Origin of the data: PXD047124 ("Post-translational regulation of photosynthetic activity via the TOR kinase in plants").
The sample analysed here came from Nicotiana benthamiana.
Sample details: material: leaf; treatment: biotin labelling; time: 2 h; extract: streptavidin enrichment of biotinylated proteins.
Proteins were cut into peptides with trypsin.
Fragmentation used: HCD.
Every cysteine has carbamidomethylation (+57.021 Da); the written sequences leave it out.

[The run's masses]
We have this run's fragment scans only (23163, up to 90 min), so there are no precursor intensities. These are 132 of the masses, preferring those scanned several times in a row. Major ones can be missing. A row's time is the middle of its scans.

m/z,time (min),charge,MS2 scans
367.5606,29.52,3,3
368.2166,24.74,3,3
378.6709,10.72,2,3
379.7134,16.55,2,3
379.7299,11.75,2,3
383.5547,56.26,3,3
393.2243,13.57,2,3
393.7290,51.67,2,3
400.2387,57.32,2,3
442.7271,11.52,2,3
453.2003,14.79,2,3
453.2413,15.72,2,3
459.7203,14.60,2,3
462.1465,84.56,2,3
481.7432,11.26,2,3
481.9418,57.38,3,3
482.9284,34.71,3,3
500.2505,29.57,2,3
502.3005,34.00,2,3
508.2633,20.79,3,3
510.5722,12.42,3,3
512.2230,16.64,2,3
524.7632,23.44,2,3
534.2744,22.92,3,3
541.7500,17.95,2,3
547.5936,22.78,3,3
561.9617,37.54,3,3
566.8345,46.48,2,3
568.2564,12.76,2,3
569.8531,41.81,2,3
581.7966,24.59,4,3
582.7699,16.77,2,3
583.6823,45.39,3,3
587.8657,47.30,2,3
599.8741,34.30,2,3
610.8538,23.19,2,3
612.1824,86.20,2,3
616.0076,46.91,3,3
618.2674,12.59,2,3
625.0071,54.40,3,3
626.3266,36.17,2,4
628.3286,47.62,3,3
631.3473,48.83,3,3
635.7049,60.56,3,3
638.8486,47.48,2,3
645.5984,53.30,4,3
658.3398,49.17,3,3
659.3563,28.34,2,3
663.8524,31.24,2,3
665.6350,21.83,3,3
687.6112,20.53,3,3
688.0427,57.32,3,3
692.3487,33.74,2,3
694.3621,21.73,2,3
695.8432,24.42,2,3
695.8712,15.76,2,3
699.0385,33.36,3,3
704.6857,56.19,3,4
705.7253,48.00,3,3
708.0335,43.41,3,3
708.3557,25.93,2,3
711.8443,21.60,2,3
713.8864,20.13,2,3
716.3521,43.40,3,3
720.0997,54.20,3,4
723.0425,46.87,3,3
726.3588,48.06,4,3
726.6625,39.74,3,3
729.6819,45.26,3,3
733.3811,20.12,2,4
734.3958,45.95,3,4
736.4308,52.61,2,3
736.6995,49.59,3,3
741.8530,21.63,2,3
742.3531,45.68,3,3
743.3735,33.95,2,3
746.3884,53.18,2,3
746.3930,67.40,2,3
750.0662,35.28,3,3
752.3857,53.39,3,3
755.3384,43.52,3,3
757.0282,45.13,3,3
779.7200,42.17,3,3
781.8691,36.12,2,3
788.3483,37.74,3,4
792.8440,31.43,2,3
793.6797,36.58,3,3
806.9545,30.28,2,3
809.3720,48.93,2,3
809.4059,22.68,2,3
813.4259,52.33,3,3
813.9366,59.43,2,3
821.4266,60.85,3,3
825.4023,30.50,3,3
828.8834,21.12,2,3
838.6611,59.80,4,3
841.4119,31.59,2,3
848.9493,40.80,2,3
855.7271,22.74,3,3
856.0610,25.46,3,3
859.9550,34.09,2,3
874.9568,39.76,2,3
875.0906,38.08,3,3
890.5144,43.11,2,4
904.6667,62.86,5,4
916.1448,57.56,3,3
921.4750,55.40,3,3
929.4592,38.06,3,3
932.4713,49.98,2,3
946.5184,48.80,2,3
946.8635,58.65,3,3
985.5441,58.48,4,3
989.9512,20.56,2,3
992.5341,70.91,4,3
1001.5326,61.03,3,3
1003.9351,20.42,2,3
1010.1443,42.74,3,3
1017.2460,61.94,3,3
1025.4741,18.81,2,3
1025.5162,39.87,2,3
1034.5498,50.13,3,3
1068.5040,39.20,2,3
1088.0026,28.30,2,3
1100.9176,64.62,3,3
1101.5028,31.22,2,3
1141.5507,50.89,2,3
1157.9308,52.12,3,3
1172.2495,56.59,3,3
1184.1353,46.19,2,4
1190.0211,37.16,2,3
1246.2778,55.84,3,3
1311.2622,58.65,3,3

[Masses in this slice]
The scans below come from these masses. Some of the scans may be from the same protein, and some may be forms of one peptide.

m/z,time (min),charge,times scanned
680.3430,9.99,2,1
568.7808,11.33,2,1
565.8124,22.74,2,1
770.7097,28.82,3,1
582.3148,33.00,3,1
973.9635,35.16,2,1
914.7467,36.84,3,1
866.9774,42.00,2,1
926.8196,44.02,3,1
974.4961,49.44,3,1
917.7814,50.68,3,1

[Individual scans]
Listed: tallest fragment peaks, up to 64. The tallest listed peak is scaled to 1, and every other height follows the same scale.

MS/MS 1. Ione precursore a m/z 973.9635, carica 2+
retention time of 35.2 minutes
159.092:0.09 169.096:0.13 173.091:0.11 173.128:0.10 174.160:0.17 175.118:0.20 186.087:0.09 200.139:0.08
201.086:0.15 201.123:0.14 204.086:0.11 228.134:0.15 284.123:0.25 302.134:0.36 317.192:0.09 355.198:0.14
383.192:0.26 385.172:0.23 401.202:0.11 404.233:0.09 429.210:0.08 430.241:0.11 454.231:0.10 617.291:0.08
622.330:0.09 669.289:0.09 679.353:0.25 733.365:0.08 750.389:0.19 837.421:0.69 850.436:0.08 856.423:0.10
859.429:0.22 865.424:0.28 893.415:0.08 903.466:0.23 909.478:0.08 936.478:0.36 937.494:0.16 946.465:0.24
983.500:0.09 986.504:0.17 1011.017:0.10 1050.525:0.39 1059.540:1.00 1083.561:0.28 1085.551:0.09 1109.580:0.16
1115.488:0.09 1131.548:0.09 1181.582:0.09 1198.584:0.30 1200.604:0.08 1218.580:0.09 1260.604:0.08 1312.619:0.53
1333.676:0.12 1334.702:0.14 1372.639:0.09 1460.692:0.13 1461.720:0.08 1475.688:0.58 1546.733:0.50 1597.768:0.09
Fragment annotation: 175.118 (y1), 317.192 (y3), 622.330 (y6), 679.353 (y7), 750.389 (y8), 837.421 (y9), 936.478 (y10), 1083.561 (y11), 1198.584 (y12), 1312.619 (y13), 1475.688 (y14), 1546.733 (y15), 201.086 (b2), 302.134 (b3), 401.202 (b4), 733.365 (y8-NH3), 284.123 (b3-H2O), 383.192 (b4-H2O), 454.231 (b5-H2O), 617.291 (b6-H2O), 173.091 (a2), 173.128 (int. TV-CO), 201.123 (int. TV)
Best match: AETVAYNDFVSAGSFAAAR (99%)
Protein: Obg-like ATPase 1 (LOC104249722, A0A1U7YRC2, Nicotiana sylvestris)

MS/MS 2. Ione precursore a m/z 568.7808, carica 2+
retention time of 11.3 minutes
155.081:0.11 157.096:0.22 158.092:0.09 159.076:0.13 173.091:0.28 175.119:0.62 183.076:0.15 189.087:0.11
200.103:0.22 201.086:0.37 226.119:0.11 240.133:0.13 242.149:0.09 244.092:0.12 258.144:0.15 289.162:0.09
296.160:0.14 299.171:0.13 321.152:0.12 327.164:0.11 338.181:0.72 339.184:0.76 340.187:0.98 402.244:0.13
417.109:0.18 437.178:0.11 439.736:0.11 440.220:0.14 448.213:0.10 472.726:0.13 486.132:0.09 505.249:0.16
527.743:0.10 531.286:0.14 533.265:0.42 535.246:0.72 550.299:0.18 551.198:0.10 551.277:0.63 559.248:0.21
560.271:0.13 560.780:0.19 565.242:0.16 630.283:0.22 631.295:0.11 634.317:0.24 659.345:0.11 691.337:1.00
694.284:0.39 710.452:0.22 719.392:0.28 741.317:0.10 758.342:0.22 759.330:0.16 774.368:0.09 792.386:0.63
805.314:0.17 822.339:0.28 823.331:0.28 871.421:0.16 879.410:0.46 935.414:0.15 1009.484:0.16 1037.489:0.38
Fragment annotation: 175.119 (y1), 448.213 (y4), 535.246 (y5), 634.317 (y6), 691.337 (y7), 792.386 (y8), 879.410 (y9), 440.220 (y9^2), 1037.489 (y11), 157.096 (b2), 258.144 (b3), 158.092 (y1-NH3), 774.368 (y8-H2O), 240.133 (b3-H2O), 327.164 (b4-H2O), 560.271 (p-NH3^2)
Best match: VGTSTGVSASDR (99%)
Protein: GTP cyclohydrolase II (LOC104234637, A0A1U7X6Q6, Nicotiana sylvestris)

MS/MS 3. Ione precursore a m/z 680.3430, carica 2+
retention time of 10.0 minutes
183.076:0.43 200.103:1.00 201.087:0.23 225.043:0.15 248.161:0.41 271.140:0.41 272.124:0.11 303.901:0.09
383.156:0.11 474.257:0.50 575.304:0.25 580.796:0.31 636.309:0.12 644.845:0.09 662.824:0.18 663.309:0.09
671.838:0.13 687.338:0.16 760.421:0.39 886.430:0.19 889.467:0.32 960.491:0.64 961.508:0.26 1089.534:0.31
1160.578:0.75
Fragment annotation: 248.161 (y2), 474.257 (y4), 575.304 (y5), 760.421 (y7), 889.467 (y8), 960.491 (y9), 1089.534 (y10), 1160.578 (y11), 580.796 (y11^2), 200.103 (b2), 271.140 (b3), 886.430 (b9), 636.309 (y12-NH3^2), 183.076 (b2-NH3), 383.156 (b4-NH3), 671.838 (p-NH3^2), 201.087 (int. AE), 272.124 (int. AEA)
Best match: AQAEAEGKTPETK (99%)
Protein: 60S ribosomal protein L7a (LOC104222388, A0A1U7VZX4, Nicotiana sylvestris)

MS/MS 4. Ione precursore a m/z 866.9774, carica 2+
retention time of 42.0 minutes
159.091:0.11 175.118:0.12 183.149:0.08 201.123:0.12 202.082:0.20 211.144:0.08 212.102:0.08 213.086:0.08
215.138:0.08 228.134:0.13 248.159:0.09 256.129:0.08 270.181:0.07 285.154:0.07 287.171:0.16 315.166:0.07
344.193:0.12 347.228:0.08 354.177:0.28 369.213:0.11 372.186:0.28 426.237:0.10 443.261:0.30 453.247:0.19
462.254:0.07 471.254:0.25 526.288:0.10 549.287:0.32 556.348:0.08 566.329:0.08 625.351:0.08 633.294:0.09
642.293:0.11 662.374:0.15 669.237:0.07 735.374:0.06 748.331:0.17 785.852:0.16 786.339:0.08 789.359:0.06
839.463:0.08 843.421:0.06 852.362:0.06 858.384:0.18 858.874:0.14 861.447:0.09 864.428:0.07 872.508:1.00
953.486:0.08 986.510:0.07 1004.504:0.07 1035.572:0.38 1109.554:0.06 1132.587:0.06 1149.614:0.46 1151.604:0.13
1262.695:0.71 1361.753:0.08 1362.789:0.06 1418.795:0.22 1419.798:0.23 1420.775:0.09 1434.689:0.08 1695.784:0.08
Fragment annotation: 248.159 (y2), 347.228 (y3), 462.254 (y4), 549.287 (y5), 662.374 (y6), 872.508 (y8), 1035.572 (y9), 1149.614 (y10), 1262.695 (y11), 1361.753 (y12), 1418.795 (y13), 202.082 (b3), 315.166 (b4), 372.186 (b5), 471.254 (b6), 861.447 (b9), 1132.587 (y10-NH3), 354.177 (b5-H2O), 453.247 (b6-H2O), 566.329 (b7-H2O), 843.421 (b9-H2O), 287.171 (a4), 344.193 (a5), 443.261 (a6), 183.149 (int. PL-CO), 201.123 (int. IS), 211.144 (int. PL), 228.134 (int. LN), 270.181 (int. LGV), 285.154 (int. GGLG), 526.288 (int. PLISD), 625.351 (int. PLISDV), 1419.798 (y13+i)
Best match: SGGLGVLNYPLISDVTK (75%)

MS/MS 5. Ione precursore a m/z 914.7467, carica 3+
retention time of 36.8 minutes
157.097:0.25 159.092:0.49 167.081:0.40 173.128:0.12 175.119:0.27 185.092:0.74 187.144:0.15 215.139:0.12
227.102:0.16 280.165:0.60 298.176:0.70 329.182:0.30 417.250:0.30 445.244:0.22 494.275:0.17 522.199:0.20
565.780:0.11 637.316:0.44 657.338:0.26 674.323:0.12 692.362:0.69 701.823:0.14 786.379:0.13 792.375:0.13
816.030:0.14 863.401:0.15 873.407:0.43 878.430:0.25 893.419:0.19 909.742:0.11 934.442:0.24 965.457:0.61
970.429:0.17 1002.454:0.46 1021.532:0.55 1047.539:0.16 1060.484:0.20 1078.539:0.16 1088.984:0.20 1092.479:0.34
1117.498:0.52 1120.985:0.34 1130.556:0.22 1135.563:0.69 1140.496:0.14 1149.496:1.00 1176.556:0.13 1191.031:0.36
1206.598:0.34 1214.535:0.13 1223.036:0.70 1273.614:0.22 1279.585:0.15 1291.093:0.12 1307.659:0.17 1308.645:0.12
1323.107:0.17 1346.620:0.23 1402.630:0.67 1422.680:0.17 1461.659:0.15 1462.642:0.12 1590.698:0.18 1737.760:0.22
Fragment annotation: 175.119 (y1), 494.275 (y4), 657.338 (y5), 786.379 (y6), 873.407 (y7), 1002.454 (y8), 1130.556 (y9), 565.780 (y9^2), 1346.620 (y11), 1461.659 (y12), 1590.698 (y13), 1737.760 (y14), 970.429 (y16^2), 1092.479 (y18^2), 1120.985 (y19^2), 1149.496 (y20^2), 1223.036 (y21^2), 1279.585 (y22^2), 1323.107 (y23^2), 185.092 (b2), 298.176 (b3), 445.244 (b4), 1060.484 (y18-CH4SO^2), 1088.984 (y19-CH4SO^2), 1117.498 (y20-CH4SO^2), 1140.496 (y20-H2O^2), 1191.031 (y21-CH4SO^2), 1214.535 (y21-NH3^2), 1291.093 (y23-CH4SO^2), 167.081 (b2-H2O), 280.165 (b3-H2O), 157.097 (a2), 417.250 (a4), 893.419 (p-CH4SO^3)
Best match: PSLFGGPM(+15.99)TTFEDSEKESEYGYVR (99%)
Protein: V-type proton ATPase catalytic subunit A (LOC104219046, A0A1U7W155, Nicotiana sylvestris)

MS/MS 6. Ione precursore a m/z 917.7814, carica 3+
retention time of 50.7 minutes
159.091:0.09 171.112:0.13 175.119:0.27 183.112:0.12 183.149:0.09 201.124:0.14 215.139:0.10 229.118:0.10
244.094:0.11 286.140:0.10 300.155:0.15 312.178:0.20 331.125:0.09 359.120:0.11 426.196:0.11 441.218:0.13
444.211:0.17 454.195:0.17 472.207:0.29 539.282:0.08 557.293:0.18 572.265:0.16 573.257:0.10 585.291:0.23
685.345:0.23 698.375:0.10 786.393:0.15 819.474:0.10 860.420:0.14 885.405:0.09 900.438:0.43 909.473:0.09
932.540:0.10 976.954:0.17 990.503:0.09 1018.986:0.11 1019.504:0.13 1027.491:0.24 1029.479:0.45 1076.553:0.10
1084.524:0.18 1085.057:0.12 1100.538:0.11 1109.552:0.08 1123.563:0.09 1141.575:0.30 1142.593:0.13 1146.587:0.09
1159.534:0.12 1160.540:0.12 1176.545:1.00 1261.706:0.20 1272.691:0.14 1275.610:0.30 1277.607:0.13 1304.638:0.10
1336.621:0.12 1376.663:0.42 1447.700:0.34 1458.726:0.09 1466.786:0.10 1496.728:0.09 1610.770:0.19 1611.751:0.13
Fragment annotation: 175.119 (y1), 312.178 (y2), 441.218 (y3), 572.265 (y4), 685.345 (y5), 786.393 (y6), 900.438 (y7), 1029.479 (y8), 1176.545 (y9), 1275.610 (y10), 1376.663 (y11), 1447.700 (y12), 1610.770 (y13), 976.954 (y17^2), 1027.491 (y18^2), 171.112 (b2), 300.155 (b3), 472.207 (b5), 585.291 (b6), 698.375 (b7), 1141.575 (b12), 1304.638 (b13), 1159.534 (y9-NH3), 1018.986 (y18-NH3^2), 454.195 (b5-H2O), 1123.563 (b12-H2O), 1458.726 (b15-H2O), 444.211 (a5), 557.293 (a6), 183.112 (int. TV-H2O), 201.124 (int. TV), 215.139 (int. LT), 229.118 (int. DL), 244.094 (int. EN), 286.140 (int. GDL), 331.125 (int. TGGD), 359.120 (int. GEGD), 1160.540 (y9-NH3+i)
Best match: IGEGDLLTGGDLYATVFENTLMEHR (99%)
Protein: V-type proton ATPase catalytic subunit A (LOC104219046, A0A1U7W155, Nicotiana sylvestris)

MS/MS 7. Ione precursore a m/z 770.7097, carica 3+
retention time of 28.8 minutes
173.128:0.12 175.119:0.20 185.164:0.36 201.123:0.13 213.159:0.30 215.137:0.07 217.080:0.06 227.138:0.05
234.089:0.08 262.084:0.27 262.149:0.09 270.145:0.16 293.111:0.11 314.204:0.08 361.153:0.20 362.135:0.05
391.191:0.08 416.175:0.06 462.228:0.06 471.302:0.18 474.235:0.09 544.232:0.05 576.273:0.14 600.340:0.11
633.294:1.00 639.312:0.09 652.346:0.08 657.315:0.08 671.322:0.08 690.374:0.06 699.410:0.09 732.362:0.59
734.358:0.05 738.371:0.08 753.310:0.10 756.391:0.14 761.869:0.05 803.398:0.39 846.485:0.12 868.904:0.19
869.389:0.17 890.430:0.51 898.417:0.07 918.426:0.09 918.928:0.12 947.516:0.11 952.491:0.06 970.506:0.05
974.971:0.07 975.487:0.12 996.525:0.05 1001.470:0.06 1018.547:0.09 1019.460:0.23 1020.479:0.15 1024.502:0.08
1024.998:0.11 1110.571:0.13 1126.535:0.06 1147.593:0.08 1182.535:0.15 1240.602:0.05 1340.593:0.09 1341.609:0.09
Fragment annotation: 175.119 (y1), 471.302 (y4), 600.340 (y5), 699.410 (y6), 846.485 (y7), 947.516 (y8), 1018.547 (y9), 1147.593 (y10), 868.904 (y15^2), 974.971 (y17^2), 1024.502 (y18^2), 262.084 (b2), 361.153 (b3), 474.235 (b4), 918.426 (b8), 234.089 (a2), 890.430 (a8), 1024.998 (y18^2+i)
Best match: TCVLVSEEDEEATFVEPAKR via the M+1 peak (90%)
Protein: a variant or close relative of Fructose-1,6-bisphosphatase, cytosolic (LOC107807379, A0A1S4BE66, Nicotiana tabacum)

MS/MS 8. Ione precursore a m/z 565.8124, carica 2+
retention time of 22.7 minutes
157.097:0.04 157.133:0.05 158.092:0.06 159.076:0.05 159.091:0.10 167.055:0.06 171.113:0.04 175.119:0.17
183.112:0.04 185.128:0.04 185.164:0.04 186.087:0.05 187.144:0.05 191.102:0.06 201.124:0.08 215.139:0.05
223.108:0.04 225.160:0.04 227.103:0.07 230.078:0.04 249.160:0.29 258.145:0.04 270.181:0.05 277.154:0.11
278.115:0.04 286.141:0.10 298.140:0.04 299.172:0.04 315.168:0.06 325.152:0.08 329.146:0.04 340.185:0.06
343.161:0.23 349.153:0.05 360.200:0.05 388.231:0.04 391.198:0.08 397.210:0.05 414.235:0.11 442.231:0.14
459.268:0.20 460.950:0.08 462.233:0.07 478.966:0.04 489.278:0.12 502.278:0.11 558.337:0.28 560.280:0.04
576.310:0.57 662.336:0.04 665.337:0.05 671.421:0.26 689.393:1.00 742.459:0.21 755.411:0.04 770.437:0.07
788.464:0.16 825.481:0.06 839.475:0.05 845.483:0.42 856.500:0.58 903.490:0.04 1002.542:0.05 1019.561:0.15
Fragment annotation: 175.119 (y1), 388.231 (y4), 489.278 (y5), 576.310 (y6), 689.393 (y7), 788.464 (y8), 845.483 (y9), 286.141 (b3), 343.161 (b4), 442.231 (b5), 158.092 (y1-NH3), 325.152 (b4-H2O), 258.145 (a3), 315.168 (a4), 414.235 (a5), 157.097 (int. GV), 171.113 (int. LG), 183.112 (int. IS-H2O), 201.124 (int. IS), 270.181 (int. LGV)
Best match: GDLGVISTAAAR (99%)
Protein: Prolycopene isomerase, chloroplastic (LOC104237074, A0A1U7XF08, Nicotiana sylvestris)

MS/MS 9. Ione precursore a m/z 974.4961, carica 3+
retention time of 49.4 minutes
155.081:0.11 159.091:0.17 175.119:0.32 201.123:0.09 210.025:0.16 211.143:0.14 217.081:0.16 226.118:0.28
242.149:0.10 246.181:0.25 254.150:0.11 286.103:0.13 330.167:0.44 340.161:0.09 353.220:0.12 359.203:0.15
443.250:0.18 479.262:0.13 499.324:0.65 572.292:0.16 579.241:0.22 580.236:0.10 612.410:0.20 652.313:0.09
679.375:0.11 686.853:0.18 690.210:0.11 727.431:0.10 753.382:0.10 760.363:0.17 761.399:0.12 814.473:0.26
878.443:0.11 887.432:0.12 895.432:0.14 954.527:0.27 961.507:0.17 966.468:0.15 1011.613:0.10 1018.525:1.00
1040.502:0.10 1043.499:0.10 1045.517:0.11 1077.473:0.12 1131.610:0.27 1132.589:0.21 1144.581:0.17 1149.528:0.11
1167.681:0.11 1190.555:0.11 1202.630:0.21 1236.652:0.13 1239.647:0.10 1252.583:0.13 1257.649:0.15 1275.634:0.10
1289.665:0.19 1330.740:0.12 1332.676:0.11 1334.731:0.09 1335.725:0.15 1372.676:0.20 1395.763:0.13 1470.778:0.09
Fragment annotation: 246.181 (y2), 499.324 (y5), 612.410 (y6), 727.431 (y7), 814.473 (y8), 961.507 (y9), 1018.525 (y10), 1131.610 (y11), 1202.630 (y12), 1289.665 (y13), 217.081 (b2), 330.167 (b3), 443.250 (b4), 572.292 (b5), 1144.581 (b10), 1257.649 (b11), 1372.676 (b12), 686.853 (b12^2), 760.363 (b13^2), 954.527 (y10-CH4SO), 1239.647 (b11-H2O), 887.432 (b16-NH3^2), 1045.517 (b19-H2O^2), 155.081 (int. PG), 201.123 (int. LS), 211.143 (int. LP), 242.149 (int. ALG), 254.150 (int. PGV), 353.220 (int. PGVV)
Best match: TDLIEVDKETLDM(+15.99)LSALGM(+15.99)SDLPGVVK (99%)
Protein: 40S ribosomal protein S17-like (LOC104211492, A0A1U7V996, Nicotiana sylvestris)

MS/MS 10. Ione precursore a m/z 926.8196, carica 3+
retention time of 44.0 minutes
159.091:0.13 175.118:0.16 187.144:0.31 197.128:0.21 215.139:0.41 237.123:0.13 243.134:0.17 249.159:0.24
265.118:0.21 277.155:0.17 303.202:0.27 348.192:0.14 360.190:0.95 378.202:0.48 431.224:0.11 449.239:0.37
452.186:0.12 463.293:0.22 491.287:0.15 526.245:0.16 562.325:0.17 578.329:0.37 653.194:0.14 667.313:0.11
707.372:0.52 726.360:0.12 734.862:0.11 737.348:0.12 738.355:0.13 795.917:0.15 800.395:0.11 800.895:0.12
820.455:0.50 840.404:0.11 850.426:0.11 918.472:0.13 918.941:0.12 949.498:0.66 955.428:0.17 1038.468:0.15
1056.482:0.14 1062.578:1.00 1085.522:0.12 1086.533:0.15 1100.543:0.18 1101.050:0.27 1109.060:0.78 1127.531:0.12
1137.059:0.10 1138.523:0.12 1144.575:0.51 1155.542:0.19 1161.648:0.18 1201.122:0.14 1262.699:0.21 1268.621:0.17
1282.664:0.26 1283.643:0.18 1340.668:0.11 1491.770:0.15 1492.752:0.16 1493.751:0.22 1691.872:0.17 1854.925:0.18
Fragment annotation: 303.202 (y3), 578.329 (y5), 707.372 (y6), 820.455 (y7), 949.498 (y8), 1062.578 (y9), 1161.648 (y10), 1262.699 (y11), 1491.770 (y13), 1691.872 (y15), 1109.060 (y20^2), 1144.575 (y21^2), 1201.122 (y22^2), 1282.664 (y23^2), 215.139 (b2), 378.202 (b3), 491.287 (b4), 562.325 (b5), 1101.050 (b20^2), 1100.543 (y20-NH3^2), 197.128 (b2-H2O), 360.190 (b3-H2O), 800.395 (b15-H2O^2), 850.426 (b16-NH3^2), 187.144 (a2), 463.293 (a4), 237.123 (int. TY-CO), 243.134 (int. LE), 249.159 (int. YI-CO), 265.118 (int. TY), 277.155 (int. YI), 348.192 (int. YIA), 449.239 (int. TYIA), 800.895 (b15-H2O^2+i)
Best match: ITYIAPAGHYSLNDTVLELEFQGVK (99%)
Protein: V-type proton ATPase catalytic subunit A (LOC104219046, A0A1U7W155, Nicotiana sylvestris)

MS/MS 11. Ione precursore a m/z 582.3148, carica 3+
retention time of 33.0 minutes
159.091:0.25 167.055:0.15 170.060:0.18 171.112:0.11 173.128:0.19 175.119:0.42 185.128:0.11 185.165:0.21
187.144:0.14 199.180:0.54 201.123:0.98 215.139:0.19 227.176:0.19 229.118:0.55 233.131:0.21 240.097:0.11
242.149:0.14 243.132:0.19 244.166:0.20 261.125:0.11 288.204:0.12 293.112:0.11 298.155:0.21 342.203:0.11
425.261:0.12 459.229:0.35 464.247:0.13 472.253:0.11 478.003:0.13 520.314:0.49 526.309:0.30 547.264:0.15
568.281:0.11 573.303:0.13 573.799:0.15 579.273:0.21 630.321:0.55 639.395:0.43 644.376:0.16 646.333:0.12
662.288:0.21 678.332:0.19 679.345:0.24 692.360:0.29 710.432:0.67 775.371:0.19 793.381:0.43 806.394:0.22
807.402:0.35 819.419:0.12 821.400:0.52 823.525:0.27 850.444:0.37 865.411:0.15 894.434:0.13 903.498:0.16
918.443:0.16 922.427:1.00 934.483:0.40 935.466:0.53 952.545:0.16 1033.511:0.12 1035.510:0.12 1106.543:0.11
Fragment annotation: 175.119 (y1), 288.204 (y2), 425.261 (y3), 526.309 (y4), 639.395 (y5), 710.432 (y6), 823.525 (y7), 952.545 (y8), 472.253 (b4), 630.321 (b6), 793.381 (b7), 922.427 (b8), 1035.510 (b9), 1106.543 (b10), 775.371 (b7-H2O), 894.434 (a8)
Best match: RLSDSAYEIALTHIR (99%)
Protein: ATP-dependent zinc metalloprotease FTSH, chloroplastic (LOC104219263, A0A1U7W0P9, Nicotiana sylvestris)

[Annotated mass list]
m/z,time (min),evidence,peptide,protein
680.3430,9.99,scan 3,AQAEAEGKTPETK,60S ribosomal protein L7a (A0A1U7VZX4)
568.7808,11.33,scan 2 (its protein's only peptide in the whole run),VGTSTGVSASDR,GTP cyclohydrolase II (A0A1U7X6Q6) (rests on one peptide)
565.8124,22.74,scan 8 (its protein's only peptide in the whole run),GDLGVISTAAAR,"Prolycopene isomerase, chloroplastic (A0A1U7XF08) (rests on one peptide)"
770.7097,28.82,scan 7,TCVLVSEEDEEATFVEPAKR via the M+1 peak,"a variant or close relative of Fructose-1,6-bisphosphatase, cytosolic (A0A1S4BE66)"
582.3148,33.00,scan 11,RLSDSAYEIALTHIR,"ATP-dependent zinc metalloprotease FTSH, chloroplastic (A0A1U7W0P9)"
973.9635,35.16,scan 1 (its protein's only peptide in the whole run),AETVAYNDFVSAGSFAAAR,Obg-like ATPase 1 (A0A1U7YRC2) (rests on one peptide)
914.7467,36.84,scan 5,PSLFGGPM(+15.99)TTFEDSEKESEYGYVR,V-type proton ATPase catalytic subunit A (A0A1U7W155)
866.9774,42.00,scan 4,SGGLGVLNYPLISDVTK (uncertain),-
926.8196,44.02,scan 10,ITYIAPAGHYSLNDTVLELEFQGVK,V-type proton ATPase catalytic subunit A (A0A1U7W155)
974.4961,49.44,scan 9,TDLIEVDKETLDM(+15.99)LSALGM(+15.99)SDLPGVVK,40S ribosomal protein S17-like (A0A1U7V996)
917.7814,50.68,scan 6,IGEGDLLTGGDLYATVFENTLMEHR,V-type proton ATPase catalytic subunit A (A0A1U7W155)

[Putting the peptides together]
- Scans 5, 6 and 10: 3 peptides of V-type proton ATPase catalytic subunit A (LOC104219046, A0A1U7W155, Nicotiana sylvestris). These scans cover residues 2-25, 143-167 and 178-202 of its 623 residues.